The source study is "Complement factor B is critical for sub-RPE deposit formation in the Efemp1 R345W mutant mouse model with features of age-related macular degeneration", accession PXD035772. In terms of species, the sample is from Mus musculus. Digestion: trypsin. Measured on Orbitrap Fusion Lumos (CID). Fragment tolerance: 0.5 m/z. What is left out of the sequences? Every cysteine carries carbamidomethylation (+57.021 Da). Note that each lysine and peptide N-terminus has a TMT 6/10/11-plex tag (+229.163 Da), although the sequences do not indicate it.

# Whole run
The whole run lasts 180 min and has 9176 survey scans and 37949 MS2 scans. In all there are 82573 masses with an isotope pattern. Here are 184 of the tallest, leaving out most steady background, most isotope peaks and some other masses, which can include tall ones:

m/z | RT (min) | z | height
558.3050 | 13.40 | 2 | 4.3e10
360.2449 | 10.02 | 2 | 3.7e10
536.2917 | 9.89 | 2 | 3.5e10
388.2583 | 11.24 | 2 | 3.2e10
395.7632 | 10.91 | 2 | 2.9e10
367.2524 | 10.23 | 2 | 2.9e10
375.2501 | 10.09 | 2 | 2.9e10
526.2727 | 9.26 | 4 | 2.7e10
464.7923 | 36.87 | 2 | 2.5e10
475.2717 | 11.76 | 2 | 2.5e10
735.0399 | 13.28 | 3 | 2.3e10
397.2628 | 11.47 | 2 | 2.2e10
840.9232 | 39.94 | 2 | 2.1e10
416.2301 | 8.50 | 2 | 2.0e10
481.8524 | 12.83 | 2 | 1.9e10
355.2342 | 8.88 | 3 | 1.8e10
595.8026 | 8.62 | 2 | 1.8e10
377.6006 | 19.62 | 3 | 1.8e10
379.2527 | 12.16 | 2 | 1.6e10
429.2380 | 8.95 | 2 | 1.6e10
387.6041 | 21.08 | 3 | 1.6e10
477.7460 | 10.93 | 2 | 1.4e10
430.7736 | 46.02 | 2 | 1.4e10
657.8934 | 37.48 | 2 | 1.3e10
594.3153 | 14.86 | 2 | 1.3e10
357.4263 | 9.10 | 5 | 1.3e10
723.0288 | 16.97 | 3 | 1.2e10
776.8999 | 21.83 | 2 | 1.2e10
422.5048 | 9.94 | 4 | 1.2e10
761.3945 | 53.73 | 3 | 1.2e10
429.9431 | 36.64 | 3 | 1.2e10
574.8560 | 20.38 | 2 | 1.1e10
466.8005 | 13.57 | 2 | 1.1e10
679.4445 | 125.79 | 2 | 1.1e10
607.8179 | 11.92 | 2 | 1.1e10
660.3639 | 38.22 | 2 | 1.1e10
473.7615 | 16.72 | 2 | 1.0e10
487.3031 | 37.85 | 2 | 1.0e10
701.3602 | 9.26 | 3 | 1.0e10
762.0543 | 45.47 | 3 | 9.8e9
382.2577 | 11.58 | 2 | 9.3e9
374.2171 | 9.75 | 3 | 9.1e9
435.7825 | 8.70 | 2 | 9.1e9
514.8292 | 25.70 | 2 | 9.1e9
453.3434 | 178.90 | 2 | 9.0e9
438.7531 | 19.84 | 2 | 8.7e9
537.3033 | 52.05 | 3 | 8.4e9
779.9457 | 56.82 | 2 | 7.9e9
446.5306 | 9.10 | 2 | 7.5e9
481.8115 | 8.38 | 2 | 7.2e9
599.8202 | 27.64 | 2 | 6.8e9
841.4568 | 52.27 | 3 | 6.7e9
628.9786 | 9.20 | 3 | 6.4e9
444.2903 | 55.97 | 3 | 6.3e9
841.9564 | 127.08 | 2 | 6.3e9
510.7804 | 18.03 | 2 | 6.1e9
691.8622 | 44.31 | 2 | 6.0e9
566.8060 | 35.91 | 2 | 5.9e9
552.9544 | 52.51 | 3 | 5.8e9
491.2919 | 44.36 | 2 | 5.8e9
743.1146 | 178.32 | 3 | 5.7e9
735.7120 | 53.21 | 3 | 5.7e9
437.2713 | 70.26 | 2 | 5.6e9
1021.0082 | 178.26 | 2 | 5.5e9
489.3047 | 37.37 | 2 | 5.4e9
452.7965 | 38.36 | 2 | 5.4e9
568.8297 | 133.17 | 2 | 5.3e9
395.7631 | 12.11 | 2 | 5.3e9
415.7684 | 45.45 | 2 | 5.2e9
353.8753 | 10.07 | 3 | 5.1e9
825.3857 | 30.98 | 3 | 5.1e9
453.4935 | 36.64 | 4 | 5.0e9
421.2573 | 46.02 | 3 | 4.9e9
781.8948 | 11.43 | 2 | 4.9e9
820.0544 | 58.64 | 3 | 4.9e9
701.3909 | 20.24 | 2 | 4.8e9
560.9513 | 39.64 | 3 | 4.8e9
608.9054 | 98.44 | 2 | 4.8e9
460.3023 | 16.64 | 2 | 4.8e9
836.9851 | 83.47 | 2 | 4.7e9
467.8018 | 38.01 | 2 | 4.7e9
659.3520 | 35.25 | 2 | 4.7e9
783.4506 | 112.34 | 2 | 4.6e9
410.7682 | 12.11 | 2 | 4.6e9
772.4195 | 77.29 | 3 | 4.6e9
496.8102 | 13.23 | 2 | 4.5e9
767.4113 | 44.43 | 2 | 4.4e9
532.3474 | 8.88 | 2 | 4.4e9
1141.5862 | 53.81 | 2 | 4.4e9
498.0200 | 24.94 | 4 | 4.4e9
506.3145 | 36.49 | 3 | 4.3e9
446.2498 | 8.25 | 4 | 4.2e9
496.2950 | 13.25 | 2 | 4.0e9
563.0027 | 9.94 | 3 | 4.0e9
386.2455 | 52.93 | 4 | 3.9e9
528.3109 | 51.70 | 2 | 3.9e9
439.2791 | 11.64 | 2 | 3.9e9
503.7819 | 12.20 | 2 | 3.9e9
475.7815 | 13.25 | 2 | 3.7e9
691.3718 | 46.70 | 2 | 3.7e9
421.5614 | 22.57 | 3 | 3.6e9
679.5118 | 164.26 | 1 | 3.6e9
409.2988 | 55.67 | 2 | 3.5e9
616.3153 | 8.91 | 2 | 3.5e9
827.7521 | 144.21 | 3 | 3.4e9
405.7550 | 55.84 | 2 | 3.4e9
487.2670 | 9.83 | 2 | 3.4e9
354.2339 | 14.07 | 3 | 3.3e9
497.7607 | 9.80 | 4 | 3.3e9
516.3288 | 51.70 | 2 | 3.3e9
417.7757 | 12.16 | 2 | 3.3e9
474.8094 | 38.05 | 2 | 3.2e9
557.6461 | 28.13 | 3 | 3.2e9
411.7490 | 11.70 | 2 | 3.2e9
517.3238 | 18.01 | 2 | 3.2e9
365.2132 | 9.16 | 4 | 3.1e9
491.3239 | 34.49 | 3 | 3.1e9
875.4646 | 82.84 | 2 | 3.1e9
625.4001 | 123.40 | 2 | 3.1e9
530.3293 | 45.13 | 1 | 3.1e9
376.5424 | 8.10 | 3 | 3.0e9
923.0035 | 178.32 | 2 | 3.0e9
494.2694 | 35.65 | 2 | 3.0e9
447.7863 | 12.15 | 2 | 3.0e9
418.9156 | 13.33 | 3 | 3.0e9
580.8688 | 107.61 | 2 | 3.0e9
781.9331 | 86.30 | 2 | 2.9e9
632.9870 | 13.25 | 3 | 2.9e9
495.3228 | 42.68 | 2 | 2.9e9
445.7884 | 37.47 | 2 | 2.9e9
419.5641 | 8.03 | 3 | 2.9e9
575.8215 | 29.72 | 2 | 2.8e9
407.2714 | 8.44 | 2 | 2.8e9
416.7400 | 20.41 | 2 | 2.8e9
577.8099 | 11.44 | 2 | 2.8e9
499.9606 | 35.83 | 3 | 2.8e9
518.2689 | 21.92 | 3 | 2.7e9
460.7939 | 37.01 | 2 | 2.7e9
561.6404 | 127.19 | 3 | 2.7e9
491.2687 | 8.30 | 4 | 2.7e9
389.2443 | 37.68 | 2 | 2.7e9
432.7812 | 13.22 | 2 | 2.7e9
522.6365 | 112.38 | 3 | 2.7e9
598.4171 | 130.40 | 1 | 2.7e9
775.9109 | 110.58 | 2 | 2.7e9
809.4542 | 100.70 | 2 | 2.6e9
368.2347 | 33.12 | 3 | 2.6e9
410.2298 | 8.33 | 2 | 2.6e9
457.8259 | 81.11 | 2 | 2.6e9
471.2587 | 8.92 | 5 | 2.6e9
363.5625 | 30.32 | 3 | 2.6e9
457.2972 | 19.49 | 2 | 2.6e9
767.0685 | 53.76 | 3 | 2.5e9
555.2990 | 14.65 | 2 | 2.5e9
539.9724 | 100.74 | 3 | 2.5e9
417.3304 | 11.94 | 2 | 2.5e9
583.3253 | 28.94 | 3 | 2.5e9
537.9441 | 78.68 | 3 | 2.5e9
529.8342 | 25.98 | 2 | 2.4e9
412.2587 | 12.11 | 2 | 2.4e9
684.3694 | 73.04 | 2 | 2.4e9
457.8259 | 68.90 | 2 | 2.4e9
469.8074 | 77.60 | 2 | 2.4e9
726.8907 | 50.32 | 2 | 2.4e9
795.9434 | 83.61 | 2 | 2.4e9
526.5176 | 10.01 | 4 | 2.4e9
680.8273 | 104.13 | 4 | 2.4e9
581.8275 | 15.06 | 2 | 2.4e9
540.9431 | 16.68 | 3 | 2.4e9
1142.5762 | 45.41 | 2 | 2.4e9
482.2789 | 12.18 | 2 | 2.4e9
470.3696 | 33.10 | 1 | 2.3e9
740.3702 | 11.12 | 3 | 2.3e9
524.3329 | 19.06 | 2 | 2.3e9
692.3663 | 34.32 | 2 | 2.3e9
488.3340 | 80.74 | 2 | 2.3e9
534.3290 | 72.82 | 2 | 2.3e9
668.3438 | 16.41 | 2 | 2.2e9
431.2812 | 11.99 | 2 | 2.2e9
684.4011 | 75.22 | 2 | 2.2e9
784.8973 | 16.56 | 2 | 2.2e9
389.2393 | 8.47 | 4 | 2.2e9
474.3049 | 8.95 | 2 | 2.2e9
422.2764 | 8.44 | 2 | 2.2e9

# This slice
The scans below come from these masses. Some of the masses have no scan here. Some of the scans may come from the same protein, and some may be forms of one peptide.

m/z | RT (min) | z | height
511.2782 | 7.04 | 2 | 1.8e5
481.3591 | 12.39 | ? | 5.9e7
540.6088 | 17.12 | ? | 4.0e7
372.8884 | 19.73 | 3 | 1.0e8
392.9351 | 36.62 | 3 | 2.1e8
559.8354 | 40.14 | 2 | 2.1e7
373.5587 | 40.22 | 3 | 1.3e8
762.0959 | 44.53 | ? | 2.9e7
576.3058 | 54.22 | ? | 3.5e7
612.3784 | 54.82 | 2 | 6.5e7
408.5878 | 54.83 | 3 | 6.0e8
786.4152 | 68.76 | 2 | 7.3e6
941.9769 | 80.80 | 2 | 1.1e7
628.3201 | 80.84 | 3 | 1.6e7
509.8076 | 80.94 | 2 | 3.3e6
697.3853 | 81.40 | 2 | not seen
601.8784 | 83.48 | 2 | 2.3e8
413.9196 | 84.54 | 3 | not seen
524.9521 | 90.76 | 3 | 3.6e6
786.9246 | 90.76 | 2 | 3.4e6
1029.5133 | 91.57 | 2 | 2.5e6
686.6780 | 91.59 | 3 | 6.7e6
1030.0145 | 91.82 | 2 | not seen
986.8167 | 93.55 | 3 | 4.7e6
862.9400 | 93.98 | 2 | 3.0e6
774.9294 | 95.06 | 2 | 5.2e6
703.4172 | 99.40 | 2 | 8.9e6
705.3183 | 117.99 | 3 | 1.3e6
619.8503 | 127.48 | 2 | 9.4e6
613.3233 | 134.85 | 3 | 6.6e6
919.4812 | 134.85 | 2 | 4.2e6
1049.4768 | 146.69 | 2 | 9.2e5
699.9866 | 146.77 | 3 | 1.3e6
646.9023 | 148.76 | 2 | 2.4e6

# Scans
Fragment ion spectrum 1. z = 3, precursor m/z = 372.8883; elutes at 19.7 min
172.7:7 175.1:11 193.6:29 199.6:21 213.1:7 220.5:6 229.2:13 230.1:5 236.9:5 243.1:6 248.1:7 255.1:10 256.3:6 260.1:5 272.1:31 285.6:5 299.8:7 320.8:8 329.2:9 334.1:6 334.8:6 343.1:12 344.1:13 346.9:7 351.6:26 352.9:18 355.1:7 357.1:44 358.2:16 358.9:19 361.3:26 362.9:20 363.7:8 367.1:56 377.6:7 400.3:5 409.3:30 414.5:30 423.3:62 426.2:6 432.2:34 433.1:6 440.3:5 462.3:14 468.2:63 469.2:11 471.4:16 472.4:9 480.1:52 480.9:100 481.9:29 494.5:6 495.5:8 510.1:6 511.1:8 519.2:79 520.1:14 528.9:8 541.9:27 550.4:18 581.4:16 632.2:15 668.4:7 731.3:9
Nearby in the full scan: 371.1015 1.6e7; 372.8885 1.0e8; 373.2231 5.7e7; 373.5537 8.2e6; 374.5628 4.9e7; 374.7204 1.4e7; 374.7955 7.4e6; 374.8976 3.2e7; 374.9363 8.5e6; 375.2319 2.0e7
Hits:
  RVLSCPR | very high, 99%
Source protein: Mitochondrial amidoxime reducing component 2 (Mtarc2, Q922Q1) (or a close relative)
Interpreted peaks:
y1 +R 175.1
y2 +P 272.1
y3 +C 432.2
y4 +S 519.2
y4++ 260.1
y5 +L 632.2
y6 +V 731.3
b1++ +R 193.6
b4++ +VLS 343.1
b5++ +C 423.3
y2-NH3 255.1
b2-NH3 468.2
b3-NH3 581.4
precursor-H2O+++ 367.1
y3 M+1 433.1
b2-NH3 M+1 469.2
y4 M+1 520.1

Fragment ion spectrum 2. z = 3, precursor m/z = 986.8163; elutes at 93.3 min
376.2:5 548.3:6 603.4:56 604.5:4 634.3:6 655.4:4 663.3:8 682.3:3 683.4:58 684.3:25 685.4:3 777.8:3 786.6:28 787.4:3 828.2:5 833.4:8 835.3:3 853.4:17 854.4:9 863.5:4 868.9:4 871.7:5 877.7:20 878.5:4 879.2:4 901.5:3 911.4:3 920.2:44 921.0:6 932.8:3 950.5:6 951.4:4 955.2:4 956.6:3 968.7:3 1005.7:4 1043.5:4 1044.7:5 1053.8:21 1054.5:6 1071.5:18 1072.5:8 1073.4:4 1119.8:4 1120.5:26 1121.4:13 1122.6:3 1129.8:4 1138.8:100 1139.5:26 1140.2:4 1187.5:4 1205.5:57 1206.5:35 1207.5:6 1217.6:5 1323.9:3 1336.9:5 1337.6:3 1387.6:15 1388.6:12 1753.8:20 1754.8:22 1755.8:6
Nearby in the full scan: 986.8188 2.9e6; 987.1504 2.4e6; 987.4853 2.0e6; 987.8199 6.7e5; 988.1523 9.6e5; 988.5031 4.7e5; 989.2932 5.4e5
Hits:
  GPP[Oxidation]GEP[Oxidation]GPP[Oxidation]GPP[Oxidation]GPP[Oxidation]GVP[Oxidation]GSDGIDGDK | very low, 30%
Source protein: Collagen alpha-2(IX) chain (Col9a2, Q07643), if the peptide is right
Interpreted peaks:
y1 +K 376.2
y3 +GD 548.3
y4 +D 663.3
y6 +GI 833.4
y10 1205.5
y10++ 603.4
y14++ 786.6
y16++ +P[Oxidation]G 871.7
y17++ +P 920.2
y20++ +PP[Oxidation]G 1053.8
y22++ +P[Oxidation]G 1138.8
y26++ 1336.9
b5 683.4
b7 +P[Oxidation]G 853.4
b8 +P 950.5
b10 +P[Oxidation]G 1120.5
b11 +P 1217.6
b13 +P[Oxidation]G 1387.6
b17 1753.8
b17++ 877.7
y10-H2O 1187.5
b7-H2O 835.3
b23-H2O++ 1139.5
b5 M+1 684.3
b7 M+1 854.4
b8 M+1 951.4
b10 M+1 1121.4
y10 M+1 1206.5
b13 M+1 1388.6
b17 M+1 1754.8

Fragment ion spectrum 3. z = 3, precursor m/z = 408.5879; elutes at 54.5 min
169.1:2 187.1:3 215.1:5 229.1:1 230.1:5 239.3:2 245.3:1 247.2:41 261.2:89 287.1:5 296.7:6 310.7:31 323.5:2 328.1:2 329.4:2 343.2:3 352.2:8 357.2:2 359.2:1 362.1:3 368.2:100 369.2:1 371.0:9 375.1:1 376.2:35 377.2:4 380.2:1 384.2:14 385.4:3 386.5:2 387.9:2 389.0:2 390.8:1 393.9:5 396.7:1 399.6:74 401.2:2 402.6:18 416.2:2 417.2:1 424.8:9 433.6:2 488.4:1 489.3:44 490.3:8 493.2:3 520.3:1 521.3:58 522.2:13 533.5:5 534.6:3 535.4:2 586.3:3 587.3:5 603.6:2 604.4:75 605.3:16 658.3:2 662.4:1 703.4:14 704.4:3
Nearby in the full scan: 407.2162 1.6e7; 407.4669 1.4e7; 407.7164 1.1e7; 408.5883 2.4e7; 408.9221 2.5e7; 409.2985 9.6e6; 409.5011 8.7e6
Hits:
  GPHVDLK | very high, 99%
Source protein: AHNAK nucleoprotein 2 (Ahnak2, A0A7N9VR94)
Interpreted peaks:
y1 +K 376.2
y2 +L 489.3
y3 +D 604.4
y4 +V 703.4
y4++ 352.2
b1 +G 287.1
b2 +P 384.2
b3 +H 521.3
b3++ 261.2
b4++ +V 310.7
b5++ +D 368.2
b6++ +L 424.8
y3-H2O 586.3
y4-H2O++ 343.2
a3 493.2
precursor-H2O+++ 402.6
y1 M+1 377.2
b2 M+1 385.4
y2 M+1 490.3
b3 M+1 522.2
y3 M+1 605.3
y4 M+1 704.4

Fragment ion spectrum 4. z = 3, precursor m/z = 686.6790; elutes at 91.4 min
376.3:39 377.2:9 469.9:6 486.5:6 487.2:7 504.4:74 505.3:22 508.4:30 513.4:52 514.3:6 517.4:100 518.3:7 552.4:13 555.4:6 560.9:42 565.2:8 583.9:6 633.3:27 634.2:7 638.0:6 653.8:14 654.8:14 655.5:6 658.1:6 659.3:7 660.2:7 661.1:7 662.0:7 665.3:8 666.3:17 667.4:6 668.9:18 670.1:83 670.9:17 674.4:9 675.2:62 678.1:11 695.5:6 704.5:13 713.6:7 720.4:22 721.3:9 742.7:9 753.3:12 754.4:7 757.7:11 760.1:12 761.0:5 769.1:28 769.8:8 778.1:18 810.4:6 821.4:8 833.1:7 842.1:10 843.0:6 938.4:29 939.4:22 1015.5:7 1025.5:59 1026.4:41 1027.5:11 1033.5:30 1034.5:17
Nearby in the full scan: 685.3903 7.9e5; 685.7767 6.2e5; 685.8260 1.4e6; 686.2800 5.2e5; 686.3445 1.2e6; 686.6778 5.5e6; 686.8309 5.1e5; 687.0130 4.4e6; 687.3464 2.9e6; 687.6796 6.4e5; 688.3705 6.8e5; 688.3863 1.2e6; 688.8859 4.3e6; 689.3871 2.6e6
Hits:
  FGMTSGQSPDTSEQK | very high, 99%
Source protein: AHNAK nucleoprotein 2 (Ahnak2, A0A7N9VR94)
Interpreted peaks:
y1 +K 376.3
y2 +Q 504.4
y3 +E 633.3
y4 +S 720.4
y5 +T 821.4
y7 +PD 1033.5
y7++ 517.4
y8++ +S 560.9
y10++ +GQ 653.8
b3 +FGM 565.2
b4 +T 666.3
b5 +S 753.3
b6 +G 810.4
b7 +Q 938.4
b7++ 469.9
b8 +S 1025.5
b8++ 513.4
b11++ +PDT 670.1
b13++ +SE 778.1
b14++ +Q 842.1
y2-NH3 487.2
y7-H2O 1015.5
y7-H2O++ 508.4
b12-H2O++ 704.5
y2 M+1 505.3
y3 M+1 634.2
b4 M+1 667.4
y4 M+1 721.3
b5 M+1 754.4
b7 M+1 939.4
b8 M+1 1026.4
y7 M+1 1034.5

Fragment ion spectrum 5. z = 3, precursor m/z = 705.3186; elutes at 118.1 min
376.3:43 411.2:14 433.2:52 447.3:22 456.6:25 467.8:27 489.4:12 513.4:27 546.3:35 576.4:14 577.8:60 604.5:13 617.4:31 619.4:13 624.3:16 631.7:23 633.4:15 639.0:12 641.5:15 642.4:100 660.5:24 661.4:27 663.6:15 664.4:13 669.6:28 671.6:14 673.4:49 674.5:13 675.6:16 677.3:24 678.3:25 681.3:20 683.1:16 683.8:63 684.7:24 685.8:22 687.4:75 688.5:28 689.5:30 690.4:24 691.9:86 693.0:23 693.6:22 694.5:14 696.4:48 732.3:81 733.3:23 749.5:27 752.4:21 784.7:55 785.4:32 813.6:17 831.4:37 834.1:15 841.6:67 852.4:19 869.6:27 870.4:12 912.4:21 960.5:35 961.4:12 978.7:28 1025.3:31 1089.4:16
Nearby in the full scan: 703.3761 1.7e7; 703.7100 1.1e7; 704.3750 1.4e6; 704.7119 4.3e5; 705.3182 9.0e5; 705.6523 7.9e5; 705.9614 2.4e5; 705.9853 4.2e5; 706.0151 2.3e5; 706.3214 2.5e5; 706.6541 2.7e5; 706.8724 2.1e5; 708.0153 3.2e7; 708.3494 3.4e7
Hits:
  CSM[Oxidation]QCLEEVDALEER | very high, 99%
Source protein: Thiopurine S-methyltransferase (Tpmt, O55060)
Interpreted peaks:
y3 +EER 433.2
y4 +L 546.3
y5 +A 617.4
y6 +D 732.3
y7 +V 831.4
y8 +E 960.5
y9 +E 1089.4
b3 +CSM[Oxidation] 624.3
b4 +Q 752.4
b5 +C 912.4
b6 +L 1025.3
b7++ +E 577.8
b8++ +E 642.4
b9++ +V 691.9
b10++ +D 749.5
b11++ +A 784.7
b12++ +L 841.6
b8-H2O++ 633.4
y6 M+1 733.3
y8 M+1 961.4

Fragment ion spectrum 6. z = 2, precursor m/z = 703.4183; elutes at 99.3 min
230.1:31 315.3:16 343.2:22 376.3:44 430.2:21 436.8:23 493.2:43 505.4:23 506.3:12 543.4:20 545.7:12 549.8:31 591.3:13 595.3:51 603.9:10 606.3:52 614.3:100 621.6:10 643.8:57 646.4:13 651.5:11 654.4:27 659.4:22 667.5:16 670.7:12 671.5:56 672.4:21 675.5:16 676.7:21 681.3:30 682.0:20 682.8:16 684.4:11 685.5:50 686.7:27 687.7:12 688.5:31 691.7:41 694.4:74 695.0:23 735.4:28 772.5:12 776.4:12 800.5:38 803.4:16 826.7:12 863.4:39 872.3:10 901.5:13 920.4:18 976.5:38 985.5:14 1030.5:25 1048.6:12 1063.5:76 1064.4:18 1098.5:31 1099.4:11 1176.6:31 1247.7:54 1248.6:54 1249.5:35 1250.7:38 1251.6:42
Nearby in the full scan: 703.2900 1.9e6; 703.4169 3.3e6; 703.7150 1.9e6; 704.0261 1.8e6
Hits:
  LSLQETEK | very high, 99%
Source protein: Protein GPR108 (Gpr108, Q91WD0)
Interpreted peaks:
y1 +K 376.3
y2 +E 505.4
y3 +T 606.3
y4 +E 735.4
y5 +Q 863.4
y6 +L 976.5
y7 +S 1063.5
b1 +L 343.2
b2 +S 430.2
b3 +L 543.4
b4 +Q 671.5
b5 +E 800.5
b6 +T 901.5
b7 +E 1030.5
b4-NH3 654.4
a1 315.3
a5 772.5
precursor-H2O++ 694.4
b4 M+1 672.4
y7 M+1 1064.4

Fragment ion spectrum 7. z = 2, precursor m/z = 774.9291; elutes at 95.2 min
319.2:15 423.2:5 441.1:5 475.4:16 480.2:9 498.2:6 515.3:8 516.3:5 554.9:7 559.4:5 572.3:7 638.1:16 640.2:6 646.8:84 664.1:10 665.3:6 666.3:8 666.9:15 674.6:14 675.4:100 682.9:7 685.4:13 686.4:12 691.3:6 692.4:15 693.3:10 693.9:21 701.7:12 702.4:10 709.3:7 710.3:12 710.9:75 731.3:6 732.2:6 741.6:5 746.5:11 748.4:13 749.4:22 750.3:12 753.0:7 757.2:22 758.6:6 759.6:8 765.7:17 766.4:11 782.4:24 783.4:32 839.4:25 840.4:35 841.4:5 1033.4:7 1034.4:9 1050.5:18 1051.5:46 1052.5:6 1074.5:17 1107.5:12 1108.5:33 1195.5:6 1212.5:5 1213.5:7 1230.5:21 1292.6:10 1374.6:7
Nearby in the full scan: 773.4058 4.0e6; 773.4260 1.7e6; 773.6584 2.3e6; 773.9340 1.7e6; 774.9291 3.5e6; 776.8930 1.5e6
Hits:
  ESLAEAEDVK | high, 90%
Source protein: DNA ligase (Lig1, Q3U4X8)
Interpreted peaks:
y2 +VK 475.4
b3 +ESL 559.4
b5 +AE 759.6
b8 +AED 1074.5
y3-H2O 572.3
b5-H2O 741.6
a5 731.3

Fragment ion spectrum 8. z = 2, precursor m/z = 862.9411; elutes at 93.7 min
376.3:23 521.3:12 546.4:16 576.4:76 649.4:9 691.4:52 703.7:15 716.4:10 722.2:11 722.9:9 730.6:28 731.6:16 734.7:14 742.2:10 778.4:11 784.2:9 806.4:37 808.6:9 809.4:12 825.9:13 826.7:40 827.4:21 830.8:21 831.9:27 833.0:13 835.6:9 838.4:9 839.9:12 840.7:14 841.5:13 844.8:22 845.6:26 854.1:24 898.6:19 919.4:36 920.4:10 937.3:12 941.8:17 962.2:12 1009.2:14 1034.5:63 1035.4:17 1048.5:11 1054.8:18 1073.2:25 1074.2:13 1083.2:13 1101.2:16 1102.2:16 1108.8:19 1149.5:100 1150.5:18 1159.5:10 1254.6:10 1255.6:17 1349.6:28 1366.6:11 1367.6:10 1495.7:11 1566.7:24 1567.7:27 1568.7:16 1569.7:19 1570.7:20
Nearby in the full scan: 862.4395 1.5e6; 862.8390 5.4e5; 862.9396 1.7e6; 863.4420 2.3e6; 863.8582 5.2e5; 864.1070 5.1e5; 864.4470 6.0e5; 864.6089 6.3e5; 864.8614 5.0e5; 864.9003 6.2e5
Hits:
  EW[Trp->Kynurenin]QELDDAEK | high, 90%
Source protein: 26S proteasome non-ATPase regulatory subunit 2 (Psmd2, Q8VDM4)
Interpreted peaks:
y1 +K 376.3
y3 +AE 576.4
y4 +D 691.4
y7 +ELD 1048.5
y9 +W[Trp->Kynurenin]Q 1366.6
b6 1034.5
b7 +D 1149.5
b9 +AE 1349.6
a2 521.3
a3 649.4
a4 778.4
y5 or b4 806.4
y6 or b5 919.4
precursor-H2O++ 854.1
b6 M+1 1035.4
b7 M+1 1150.5
y9 M+1 1367.6

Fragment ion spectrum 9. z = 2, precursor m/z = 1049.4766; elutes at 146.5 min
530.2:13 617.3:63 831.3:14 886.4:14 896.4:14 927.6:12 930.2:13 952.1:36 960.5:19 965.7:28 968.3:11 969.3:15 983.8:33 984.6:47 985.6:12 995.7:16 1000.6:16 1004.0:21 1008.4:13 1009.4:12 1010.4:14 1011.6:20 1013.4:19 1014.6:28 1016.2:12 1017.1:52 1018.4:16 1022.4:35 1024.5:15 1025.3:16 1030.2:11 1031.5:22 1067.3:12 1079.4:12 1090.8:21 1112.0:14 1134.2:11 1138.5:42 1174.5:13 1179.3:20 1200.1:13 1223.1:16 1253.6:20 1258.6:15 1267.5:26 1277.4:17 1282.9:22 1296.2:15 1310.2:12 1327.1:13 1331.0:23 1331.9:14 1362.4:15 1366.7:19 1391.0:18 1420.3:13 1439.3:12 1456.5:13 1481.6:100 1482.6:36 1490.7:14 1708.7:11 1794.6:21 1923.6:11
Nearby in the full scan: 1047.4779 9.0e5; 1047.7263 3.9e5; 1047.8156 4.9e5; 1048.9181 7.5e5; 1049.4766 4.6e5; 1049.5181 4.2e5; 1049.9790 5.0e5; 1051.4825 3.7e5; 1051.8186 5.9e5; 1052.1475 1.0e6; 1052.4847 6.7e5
Against scan 5, this peptide measures about 16.00 Da lighter. The peaks in common include scan 5's y5, y7 and y8. Shifted by that mass: scan 5's b5 to 896.4, b6 to 1009.4.
Hits:
  CSMQCLEEVDALEER | very high, 99%
Source protein: Thiopurine S-methyltransferase (Tpmt, O55060)
Interpreted peaks:
y5 617.3
y7 +VD 831.3
y8 +E 960.5
y12 1490.7
y14 +SM 1708.7
b5 896.4
b6 +L 1009.4
b7 +E 1138.5
b8 +E 1267.5
b9 +V 1366.7
b10 +D 1481.6
b13 +ALE 1794.6
b10 M+1 1482.6

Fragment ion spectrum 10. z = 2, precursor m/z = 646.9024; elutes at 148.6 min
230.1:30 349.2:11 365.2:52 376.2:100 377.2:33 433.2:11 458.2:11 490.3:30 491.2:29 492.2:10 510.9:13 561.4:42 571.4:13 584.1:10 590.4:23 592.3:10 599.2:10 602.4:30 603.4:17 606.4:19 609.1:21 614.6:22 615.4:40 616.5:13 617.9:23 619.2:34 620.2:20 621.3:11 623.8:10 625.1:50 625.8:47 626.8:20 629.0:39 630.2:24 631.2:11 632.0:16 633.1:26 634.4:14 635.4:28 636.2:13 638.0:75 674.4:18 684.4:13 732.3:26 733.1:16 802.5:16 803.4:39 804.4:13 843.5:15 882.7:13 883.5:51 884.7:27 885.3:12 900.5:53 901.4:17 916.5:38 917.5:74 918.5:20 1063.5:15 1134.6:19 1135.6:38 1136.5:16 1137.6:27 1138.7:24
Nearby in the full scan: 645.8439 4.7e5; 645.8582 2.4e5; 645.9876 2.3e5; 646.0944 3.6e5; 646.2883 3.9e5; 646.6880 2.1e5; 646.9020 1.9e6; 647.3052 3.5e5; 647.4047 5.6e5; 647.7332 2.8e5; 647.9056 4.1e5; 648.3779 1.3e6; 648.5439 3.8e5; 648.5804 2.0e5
Hits:
  FLALQDK | very high, 98%
Source protein: E3 SUMO-protein ligase NSE2 (Nsmce2, Q91VT1)
Interpreted peaks:
y1 +K 376.2
y3 +QD 619.2
y4 +L 732.3
y5 +A 803.4
y6 +L 916.5
b2 +FL 490.3
b3 +A 561.4
b4 +L 674.4
b5 +Q 802.5
b6 +D 917.5
b6-NH3 900.5
a1 349.2
precursor-H2O++ 638.0
y5 M+1 804.4
b6-NH3 M+1 901.4
b6 M+1 918.5

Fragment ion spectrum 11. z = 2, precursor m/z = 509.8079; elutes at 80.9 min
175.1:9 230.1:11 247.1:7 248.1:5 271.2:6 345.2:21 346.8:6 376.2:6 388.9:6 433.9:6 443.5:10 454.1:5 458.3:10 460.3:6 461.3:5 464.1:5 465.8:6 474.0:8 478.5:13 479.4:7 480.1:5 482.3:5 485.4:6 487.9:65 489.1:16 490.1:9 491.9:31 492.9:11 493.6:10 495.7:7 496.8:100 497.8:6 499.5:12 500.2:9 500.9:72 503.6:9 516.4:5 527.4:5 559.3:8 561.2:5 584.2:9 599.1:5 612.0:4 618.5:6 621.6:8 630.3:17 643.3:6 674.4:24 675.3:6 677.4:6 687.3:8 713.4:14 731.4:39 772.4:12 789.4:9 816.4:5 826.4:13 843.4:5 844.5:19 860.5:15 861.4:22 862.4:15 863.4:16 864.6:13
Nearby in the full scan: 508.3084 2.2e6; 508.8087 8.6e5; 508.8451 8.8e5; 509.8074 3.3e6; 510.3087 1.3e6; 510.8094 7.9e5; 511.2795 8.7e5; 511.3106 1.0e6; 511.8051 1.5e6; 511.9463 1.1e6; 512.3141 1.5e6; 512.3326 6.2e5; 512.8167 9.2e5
Hits:
  DLTATLR | high, 90%
Source protein: Rho guanine nucleotide exchange factor 17 (Arhgef17, Q80U35)
Interpreted peaks:
y1 +R 175.1
y4 +ATL 460.3
y5 +T 561.2
y6 +L 674.4
b1 +D 345.2
b2 +L 458.3
b3 +T 559.3
b4 +A 630.3
b5 +T 731.4
b6 +L 844.5
y2-NH3 271.2
b5-H2O 713.4
b6-H2O 826.4
a6 816.4
precursor-H2O++ 500.9
y6 M+1 675.3

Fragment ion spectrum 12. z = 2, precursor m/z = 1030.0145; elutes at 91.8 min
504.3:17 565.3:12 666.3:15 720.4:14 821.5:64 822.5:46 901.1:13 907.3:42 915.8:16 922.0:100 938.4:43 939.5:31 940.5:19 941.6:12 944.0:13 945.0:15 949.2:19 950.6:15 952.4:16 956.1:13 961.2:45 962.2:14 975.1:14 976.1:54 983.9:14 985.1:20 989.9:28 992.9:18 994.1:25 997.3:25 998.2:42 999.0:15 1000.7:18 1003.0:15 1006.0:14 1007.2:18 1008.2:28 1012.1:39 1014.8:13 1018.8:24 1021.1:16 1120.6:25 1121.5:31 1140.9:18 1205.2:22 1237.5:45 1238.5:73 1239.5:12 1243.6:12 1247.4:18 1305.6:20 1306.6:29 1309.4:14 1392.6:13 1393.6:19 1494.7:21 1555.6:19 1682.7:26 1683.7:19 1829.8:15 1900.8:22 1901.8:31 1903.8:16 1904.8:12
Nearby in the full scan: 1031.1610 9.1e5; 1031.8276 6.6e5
Hits:
  FGMTSGQSPDTSEQK as its M+1 isotope | high, 95%
Source protein: AHNAK nucleoprotein 2 (Ahnak2, A0A7N9VR94)
Interpreted peaks:
y2 +QK 504.3
y4 +SE 720.4
y5 +T 821.5
y8 +SPD 1120.6
y10 +GQ 1305.6
y11 +S 1392.6
b3 +FGM 565.3
b4 +T 666.3
b7 +SGQ 938.4
b10 +SPD 1237.5
b14 1682.7
b7 M+1 939.5
b14 M+1 1683.7

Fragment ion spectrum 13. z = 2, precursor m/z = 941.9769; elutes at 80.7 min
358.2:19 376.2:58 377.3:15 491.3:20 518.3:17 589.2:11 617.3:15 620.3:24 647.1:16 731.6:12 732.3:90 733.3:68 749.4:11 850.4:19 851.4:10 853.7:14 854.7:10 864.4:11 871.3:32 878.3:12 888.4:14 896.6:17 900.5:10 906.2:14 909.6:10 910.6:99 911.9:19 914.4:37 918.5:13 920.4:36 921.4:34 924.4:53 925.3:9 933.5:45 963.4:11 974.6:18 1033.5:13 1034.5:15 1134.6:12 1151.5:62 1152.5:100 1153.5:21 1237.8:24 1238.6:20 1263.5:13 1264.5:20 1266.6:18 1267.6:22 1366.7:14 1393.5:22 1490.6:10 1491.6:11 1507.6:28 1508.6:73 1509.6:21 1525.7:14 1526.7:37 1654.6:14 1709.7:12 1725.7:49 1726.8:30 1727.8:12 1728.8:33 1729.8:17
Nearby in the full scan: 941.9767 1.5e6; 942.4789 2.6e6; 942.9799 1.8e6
Hits:
  QCVDSTLTEEDK | very high, 99%
Source protein: ABPA20 (Scgb1b20, E9PWZ2)
Interpreted peaks:
y1 +K 376.2
y2 +D 491.3
y3 +E 620.3
y4 +E 749.4
y5 +T 850.4
y6 +L 963.4
y8 +ST 1151.5
y9 +D 1266.6
y11 +CV 1525.7
b1 +Q 358.2
b2 +C 518.3
b3 +V 617.3
b4 +D 732.3
b6 +ST 920.4
b7 +L 1033.5
b8 +T 1134.6
b9 +E 1263.5
b11 +ED 1507.6
b11-NH3 1490.6
a3 589.2
y1 M+1 377.3
y5 M+1 851.4
b11-NH3 M+1 1491.6

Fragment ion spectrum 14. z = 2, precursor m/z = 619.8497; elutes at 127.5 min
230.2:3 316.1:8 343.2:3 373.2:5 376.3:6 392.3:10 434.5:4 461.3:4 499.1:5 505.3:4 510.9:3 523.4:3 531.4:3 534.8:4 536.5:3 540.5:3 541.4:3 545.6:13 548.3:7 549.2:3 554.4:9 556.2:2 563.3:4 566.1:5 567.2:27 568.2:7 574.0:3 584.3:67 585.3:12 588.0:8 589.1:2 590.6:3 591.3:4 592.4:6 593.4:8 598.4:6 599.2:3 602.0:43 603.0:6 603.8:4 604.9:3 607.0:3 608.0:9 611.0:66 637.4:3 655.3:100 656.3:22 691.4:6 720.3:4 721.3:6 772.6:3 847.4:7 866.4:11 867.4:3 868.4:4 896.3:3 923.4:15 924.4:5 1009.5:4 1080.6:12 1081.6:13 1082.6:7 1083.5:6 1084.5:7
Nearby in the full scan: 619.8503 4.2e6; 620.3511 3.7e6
Hits:
  LGPSAPNGPSI | high, 95%
Source protein: TSC22 domain family protein 4 (Tsc22d4, Q9EQN3)
Interpreted peaks:
y3 +PSI 316.1
y4 +G 373.2
y7 +APN 655.3
y10 +GPS 896.3
b1 +L 343.2
b7 866.4
b8 +G 923.4
y6-NH3 or b4-NH3 567.2
b4 or y6 584.3
precursor-H2O++ 611.0
y7 M+1 656.3
b7 M+1 867.4
b8 M+1 924.4

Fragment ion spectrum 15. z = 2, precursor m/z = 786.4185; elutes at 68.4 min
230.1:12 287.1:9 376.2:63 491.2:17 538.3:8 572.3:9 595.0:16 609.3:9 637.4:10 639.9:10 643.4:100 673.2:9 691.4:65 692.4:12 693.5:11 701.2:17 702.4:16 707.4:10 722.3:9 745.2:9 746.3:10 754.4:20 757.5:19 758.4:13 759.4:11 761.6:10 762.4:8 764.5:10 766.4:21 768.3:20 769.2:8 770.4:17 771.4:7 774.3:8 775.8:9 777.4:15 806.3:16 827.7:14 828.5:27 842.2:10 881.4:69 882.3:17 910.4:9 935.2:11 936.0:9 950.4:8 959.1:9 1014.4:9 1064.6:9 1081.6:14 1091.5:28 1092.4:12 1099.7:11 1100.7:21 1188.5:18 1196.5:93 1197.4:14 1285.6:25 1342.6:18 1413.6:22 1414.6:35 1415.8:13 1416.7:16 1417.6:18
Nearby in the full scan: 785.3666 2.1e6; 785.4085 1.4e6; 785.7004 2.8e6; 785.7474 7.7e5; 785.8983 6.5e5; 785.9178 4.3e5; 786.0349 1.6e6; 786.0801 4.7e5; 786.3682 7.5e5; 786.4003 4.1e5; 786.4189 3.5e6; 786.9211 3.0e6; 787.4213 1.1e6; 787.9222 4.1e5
Hits:
  GPPGVEDAEDK | very high, 99%
Source protein: Collectrin (Cltrn, Q9ESG4)
Interpreted peaks:
y1 +K 376.2
y2 +D 491.2
y4 +AE 691.4
y5 +D 806.3
y8 +GVE 1091.5
y9 +P 1188.5
y9++ 595.0
y10 +P 1285.6
y10++ 643.4
b1 +G 287.1
b4 +PPG 538.3
b5 +V 637.4
b6 +E 766.4
b7 +D 881.4
b9 +AE 1081.6
b10 +D 1196.5
a5 609.3
precursor-H2O++ 777.4
y4 M+1 692.4
b7 M+1 882.3
y8 M+1 1092.4
b10 M+1 1197.4

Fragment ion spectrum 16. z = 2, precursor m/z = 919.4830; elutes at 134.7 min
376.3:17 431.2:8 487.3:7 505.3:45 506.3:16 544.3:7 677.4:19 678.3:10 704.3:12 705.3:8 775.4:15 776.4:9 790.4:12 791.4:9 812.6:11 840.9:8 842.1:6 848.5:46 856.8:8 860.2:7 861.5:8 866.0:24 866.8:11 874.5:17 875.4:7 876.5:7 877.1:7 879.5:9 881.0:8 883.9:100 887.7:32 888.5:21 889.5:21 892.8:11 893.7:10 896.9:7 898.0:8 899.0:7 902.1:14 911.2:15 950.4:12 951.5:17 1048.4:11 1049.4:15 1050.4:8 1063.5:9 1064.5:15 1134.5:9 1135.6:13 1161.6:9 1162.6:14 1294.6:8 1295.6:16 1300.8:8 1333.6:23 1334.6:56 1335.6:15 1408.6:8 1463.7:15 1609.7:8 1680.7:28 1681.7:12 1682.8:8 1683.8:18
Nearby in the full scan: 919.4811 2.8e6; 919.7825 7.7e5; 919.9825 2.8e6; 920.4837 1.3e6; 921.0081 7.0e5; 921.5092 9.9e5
Hits:
  SNLCALCIGDEK | very high, 99%
Source protein: Lactotransferrin (Ltf, P08071)
Interpreted peaks:
y1 +K 376.3
y2 +E 505.3
y4 +GD 677.4
y5 +I 790.4
y6 +C 950.4
y7 +L 1063.5
y8 +A 1134.5
y9 +C 1294.6
b2 +SN 431.2
b3 +L 544.3
b4 +C 704.3
b5 +A 775.4
b6 +L 888.5
b7 +C 1048.4
b8 +I 1161.6
b10 +GD 1333.6
y2-H2O 487.3
y2 M+1 506.3
y4 M+1 678.3
b5 M+1 776.4

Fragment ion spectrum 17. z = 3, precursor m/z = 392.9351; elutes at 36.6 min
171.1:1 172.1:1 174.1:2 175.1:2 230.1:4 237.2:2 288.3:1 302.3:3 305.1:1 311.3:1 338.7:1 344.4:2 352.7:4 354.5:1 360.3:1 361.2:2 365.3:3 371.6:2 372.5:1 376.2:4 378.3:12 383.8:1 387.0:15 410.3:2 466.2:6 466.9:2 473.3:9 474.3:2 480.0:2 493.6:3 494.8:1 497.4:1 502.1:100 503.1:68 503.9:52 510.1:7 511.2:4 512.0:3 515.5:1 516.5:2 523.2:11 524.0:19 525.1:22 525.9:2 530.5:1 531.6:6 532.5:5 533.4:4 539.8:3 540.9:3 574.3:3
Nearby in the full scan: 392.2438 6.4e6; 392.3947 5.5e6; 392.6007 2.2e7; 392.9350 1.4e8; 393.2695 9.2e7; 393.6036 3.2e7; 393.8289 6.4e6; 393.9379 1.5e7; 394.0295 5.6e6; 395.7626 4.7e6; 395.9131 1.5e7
Hits: no confident match

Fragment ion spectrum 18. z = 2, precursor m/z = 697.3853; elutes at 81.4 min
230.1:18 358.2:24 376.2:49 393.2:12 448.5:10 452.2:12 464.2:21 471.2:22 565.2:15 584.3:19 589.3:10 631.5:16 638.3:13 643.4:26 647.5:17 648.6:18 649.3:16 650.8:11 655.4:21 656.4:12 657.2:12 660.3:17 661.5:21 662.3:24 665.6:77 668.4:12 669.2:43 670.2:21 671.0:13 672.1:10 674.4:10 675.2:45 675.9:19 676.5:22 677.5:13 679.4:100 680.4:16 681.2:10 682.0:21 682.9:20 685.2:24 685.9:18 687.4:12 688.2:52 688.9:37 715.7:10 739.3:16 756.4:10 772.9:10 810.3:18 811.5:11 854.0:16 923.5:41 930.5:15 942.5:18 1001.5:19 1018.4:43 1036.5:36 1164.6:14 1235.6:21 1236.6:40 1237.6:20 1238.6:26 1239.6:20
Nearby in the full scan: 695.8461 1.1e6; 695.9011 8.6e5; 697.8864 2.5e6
Hits:
  QILATGENYR | very high, 99%
Source protein: Baculoviral IAP repeat-containing protein 2 (Birc2, Q62210) (or a close relative)
Interpreted peaks:
y3 +NYR 452.2
y6 +TGE 739.3
y7 +A 810.3
y8 +L 923.5
y9 +I 1036.5
b1 +Q 358.2
b2 +I 471.2
b3 +L 584.3
b4 +A 655.4
b5 +T 756.4
b7 +GE 942.5
b4-NH3 or y5 638.3
precursor-H2O++ 688.2

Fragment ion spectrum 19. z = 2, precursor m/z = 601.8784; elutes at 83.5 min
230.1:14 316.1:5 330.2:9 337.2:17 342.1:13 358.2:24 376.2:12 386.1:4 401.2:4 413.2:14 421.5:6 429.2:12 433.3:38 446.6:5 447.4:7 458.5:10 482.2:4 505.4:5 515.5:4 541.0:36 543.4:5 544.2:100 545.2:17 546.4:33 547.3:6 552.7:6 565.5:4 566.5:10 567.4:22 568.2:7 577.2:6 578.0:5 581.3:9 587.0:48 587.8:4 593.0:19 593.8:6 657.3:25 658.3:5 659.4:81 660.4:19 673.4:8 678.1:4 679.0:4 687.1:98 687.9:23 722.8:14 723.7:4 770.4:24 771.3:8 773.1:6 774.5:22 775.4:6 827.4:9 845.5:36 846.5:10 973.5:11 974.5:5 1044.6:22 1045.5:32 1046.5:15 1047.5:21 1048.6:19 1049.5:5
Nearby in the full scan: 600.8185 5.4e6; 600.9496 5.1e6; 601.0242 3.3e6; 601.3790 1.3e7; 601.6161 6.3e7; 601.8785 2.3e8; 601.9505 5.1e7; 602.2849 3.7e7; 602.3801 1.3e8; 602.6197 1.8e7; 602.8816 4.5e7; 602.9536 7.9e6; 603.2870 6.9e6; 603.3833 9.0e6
Hits:
  QADIIGK | high, 90%
  QSTLPAK | very low, 10%
Interpreted peaks for the first candidate:
y1 +K 376.2
y2 +G 433.3
y3 +I 546.4
y4 +I 659.4
y5 +D 774.5
y6 +A 845.5
b1 +Q 358.2
b2 +A 429.2
b3 +D 544.2
b4 +I 657.3
b5 +I 770.4
b6 +G 827.4
a1 330.2
a2 401.2
precursor-H2O++ 593.0
b3 M+1 545.2
y3 M+1 547.3
b4 M+1 658.3
y4 M+1 660.4
b5 M+1 771.3
y5 M+1 775.4
y6 M+1 846.5

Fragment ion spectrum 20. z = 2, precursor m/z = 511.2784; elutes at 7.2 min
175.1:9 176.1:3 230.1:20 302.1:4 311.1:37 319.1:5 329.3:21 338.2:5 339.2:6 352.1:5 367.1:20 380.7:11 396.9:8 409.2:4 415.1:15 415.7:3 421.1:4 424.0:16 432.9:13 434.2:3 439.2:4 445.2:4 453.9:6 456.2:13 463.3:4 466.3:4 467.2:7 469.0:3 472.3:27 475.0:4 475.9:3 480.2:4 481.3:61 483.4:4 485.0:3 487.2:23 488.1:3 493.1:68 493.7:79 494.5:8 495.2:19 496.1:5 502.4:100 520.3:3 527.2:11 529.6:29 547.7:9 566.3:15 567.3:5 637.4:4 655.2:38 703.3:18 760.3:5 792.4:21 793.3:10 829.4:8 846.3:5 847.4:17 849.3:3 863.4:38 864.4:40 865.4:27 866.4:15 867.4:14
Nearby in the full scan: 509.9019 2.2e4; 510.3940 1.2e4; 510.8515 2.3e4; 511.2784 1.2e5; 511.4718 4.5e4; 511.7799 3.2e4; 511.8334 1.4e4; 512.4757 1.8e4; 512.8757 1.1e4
Hits:
  HQAHGSR | very high, 99%
Source protein: Basement membrane-specific heparan sulfate proteoglycan core protein (Hspg2, Q05793)
Interpreted peaks:
y1 +R 175.1
y3 +GS 319.1
y4 +H 456.2
y5 +A 527.2
y6 +Q 655.2
b1 +H 367.1
b2 +Q 495.2
b3 +A 566.3
b4 +H 703.3
b5 +G 760.3
b5++ 380.7
b6 +S 847.4
y3-NH3 302.1
y4-NH3 439.2
y6-H2O 637.4
b6-H2O 829.4
a1 339.2
a2 467.2
precursor-H2O++ 502.4
b2 M+1 496.1
b3 M+1 567.3

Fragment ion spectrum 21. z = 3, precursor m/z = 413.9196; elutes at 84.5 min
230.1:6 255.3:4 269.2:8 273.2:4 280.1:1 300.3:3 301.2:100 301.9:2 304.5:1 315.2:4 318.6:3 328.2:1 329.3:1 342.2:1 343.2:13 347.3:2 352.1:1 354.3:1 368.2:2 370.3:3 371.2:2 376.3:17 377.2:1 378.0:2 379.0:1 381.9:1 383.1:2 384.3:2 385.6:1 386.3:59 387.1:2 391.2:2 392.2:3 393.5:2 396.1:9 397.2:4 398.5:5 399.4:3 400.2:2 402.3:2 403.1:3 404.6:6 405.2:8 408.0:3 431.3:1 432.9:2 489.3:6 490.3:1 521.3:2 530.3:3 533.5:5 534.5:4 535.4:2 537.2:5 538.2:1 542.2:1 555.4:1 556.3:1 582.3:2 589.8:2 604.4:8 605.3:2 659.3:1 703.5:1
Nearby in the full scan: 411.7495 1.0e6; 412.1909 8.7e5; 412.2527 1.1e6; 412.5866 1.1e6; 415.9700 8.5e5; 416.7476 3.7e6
Hits:
  GP[Oxidation]HVDLK | very low, 35%
Source protein: AHNAK nucleoprotein 2 (Ahnak2, A0A7N9VR94), if the peptide is right
Interpreted peaks:
y1 +K 376.3
y2 +L 489.3
y3 +D 604.4
b3 +GP[Oxidation]H 537.2
b3++ 269.2
y4-H2O++ 343.2
y1 M+1 377.2
y2 M+1 490.3
b3 M+1 538.2
y3 M+1 605.3

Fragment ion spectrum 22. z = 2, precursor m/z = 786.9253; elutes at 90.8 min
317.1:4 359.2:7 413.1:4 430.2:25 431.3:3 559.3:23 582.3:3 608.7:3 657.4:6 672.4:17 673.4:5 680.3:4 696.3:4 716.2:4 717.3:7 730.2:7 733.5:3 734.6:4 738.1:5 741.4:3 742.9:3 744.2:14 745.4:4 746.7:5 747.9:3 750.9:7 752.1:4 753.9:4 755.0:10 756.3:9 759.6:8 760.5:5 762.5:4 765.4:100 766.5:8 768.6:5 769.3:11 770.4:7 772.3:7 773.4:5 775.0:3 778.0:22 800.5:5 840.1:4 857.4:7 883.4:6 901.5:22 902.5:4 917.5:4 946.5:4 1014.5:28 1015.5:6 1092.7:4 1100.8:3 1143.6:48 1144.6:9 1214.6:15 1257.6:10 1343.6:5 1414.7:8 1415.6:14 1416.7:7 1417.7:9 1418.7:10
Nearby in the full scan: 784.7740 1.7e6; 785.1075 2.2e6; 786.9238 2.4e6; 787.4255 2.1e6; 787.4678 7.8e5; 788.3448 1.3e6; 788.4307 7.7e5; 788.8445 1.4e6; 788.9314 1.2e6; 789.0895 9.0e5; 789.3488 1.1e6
Hits:
  EAEITQIEPTGR | very high, 99%
Source protein: Bromodomain-containing protein 7 (Brd7, O88665)
Interpreted peaks:
y7 800.5
y10 +EIT 1143.6
y11 +A 1214.6
b1 +E 359.2
b5 773.4
y4 or b2 430.2
y5 or b3 559.3
b4 or y6 672.4
y8 or b6 901.5
y9 or b7 1014.5
precursor-H2O++ 778.0
y10 M+1 1144.6

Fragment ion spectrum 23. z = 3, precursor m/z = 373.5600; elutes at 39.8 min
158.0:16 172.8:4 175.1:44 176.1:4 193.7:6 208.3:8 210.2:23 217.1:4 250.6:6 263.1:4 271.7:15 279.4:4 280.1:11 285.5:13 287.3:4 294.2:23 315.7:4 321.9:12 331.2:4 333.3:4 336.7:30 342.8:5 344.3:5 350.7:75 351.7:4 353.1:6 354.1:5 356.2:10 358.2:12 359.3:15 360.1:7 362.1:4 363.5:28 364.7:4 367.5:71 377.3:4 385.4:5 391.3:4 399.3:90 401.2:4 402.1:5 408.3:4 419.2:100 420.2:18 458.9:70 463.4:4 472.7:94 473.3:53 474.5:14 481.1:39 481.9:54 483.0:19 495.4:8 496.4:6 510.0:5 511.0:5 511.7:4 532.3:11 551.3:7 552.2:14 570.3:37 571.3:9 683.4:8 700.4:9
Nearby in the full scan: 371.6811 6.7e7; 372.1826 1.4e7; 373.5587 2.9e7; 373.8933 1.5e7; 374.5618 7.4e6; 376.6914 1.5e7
Hits:
  RGGSLPFR | very high, 98%
Source protein: a variant or close relative of Basement membrane-specific heparan sulfate proteoglycan core protein (Hspg2, Q05793)
Interpreted peaks:
y1 +R 175.1
y2 +F 321.9
y3 +P 419.2
y3++ 210.2
y4 +L 532.3
y7++ +GGS 367.5
b4++ 294.2
b5 +L 700.4
b5++ 350.7
b6++ +P 399.3
b7++ +F 472.7
y1-NH3 158.0
a1 or y7-H2O++ 358.2
y3 M+1 420.2

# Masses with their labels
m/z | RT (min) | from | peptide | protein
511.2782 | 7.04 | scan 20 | HQAHGSR | Hspg2
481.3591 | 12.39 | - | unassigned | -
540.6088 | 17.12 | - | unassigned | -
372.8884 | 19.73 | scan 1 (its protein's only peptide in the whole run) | RVLSCPR | Mtarc2 (or a close relative) (rests on one peptide)
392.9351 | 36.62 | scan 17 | unassigned | -
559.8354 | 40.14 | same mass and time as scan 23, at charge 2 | RGGSLPFR | a variant or close relative of Hspg2
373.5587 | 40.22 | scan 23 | RGGSLPFR | a variant or close relative of Hspg2
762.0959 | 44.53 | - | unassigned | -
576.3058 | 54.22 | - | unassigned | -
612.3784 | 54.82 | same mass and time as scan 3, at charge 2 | GPHVDLK | Ahnak2
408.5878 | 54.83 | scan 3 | GPHVDLK | Ahnak2
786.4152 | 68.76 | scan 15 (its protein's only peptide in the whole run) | GPPGVEDAEDK | Cltrn (rests on one peptide)
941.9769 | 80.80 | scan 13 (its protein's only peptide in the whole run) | QCVDSTLTEEDK | Scgb1b20 (rests on one peptide)
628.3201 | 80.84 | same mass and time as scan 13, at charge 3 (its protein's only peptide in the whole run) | QCVDSTLTEEDK | Scgb1b20 (rests on one peptide)
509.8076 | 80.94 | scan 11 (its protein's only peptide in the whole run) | DLTATLR | Arhgef17 (rests on one peptide)
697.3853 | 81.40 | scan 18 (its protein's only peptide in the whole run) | QILATGENYR | Birc2 (or a close relative) (rests on one peptide)
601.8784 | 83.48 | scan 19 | QADIIGK | -
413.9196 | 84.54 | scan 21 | GP[Oxidation]HVDLK (only a guess) | Ahnak2, if the peptide is right
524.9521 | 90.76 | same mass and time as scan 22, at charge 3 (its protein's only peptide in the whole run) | EAEITQIEPTGR | Brd7 (rests on one peptide)
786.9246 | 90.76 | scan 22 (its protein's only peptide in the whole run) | EAEITQIEPTGR | Brd7 (rests on one peptide)
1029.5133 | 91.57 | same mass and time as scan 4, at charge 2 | FGMTSGQSPDTSEQK | Ahnak2
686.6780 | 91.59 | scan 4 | FGMTSGQSPDTSEQK | Ahnak2
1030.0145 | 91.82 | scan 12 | FGMTSGQSPDTSEQK as its M+1 isotope | Ahnak2
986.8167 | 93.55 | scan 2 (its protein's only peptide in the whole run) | GPP[Oxidation]GEP[Oxidation]GPP[Oxidation]GPP[Oxidation]GPP[Oxidation]GVP[Oxidation]GSDGIDGDK (only a guess) | Col9a2, if the peptide is right (rests on one peptide)
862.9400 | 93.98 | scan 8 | EW[Trp->Kynurenin]QELDDAEK | Psmd2
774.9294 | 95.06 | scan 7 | ESLAEAEDVK | Lig1
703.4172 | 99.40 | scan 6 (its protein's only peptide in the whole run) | LSLQETEK | Gpr108 (rests on one peptide)
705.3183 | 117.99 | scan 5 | CSM[Oxidation]QCLEEVDALEER | Tpmt
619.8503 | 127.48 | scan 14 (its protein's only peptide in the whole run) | LGPSAPNGPSI | Tsc22d4 (rests on one peptide)
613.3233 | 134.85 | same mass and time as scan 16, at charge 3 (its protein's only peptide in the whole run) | SNLCALCIGDEK | Ltf (rests on one peptide)
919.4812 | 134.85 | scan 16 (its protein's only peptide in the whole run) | SNLCALCIGDEK | Ltf (rests on one peptide)
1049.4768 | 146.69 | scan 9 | CSMQCLEEVDALEER | Tpmt
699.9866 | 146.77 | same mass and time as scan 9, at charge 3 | CSMQCLEEVDALEER | Tpmt
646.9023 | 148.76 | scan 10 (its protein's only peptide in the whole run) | FLALQDK | Nsmce2 (rests on one peptide)

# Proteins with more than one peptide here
- Scans 3, 4 and 12: 2 peptides of AHNAK nucleoprotein 2 (Ahnak2, A0A7N9VR94). These scans cover residues 319-333 and 607-613 of its 3501 residues. Scan 21 may belong here too.
- Scans 20 and 23: 2 peptides of Basement membrane-specific heparan sulfate proteoglycan core protein (Hspg2, Q05793) or of its close relatives.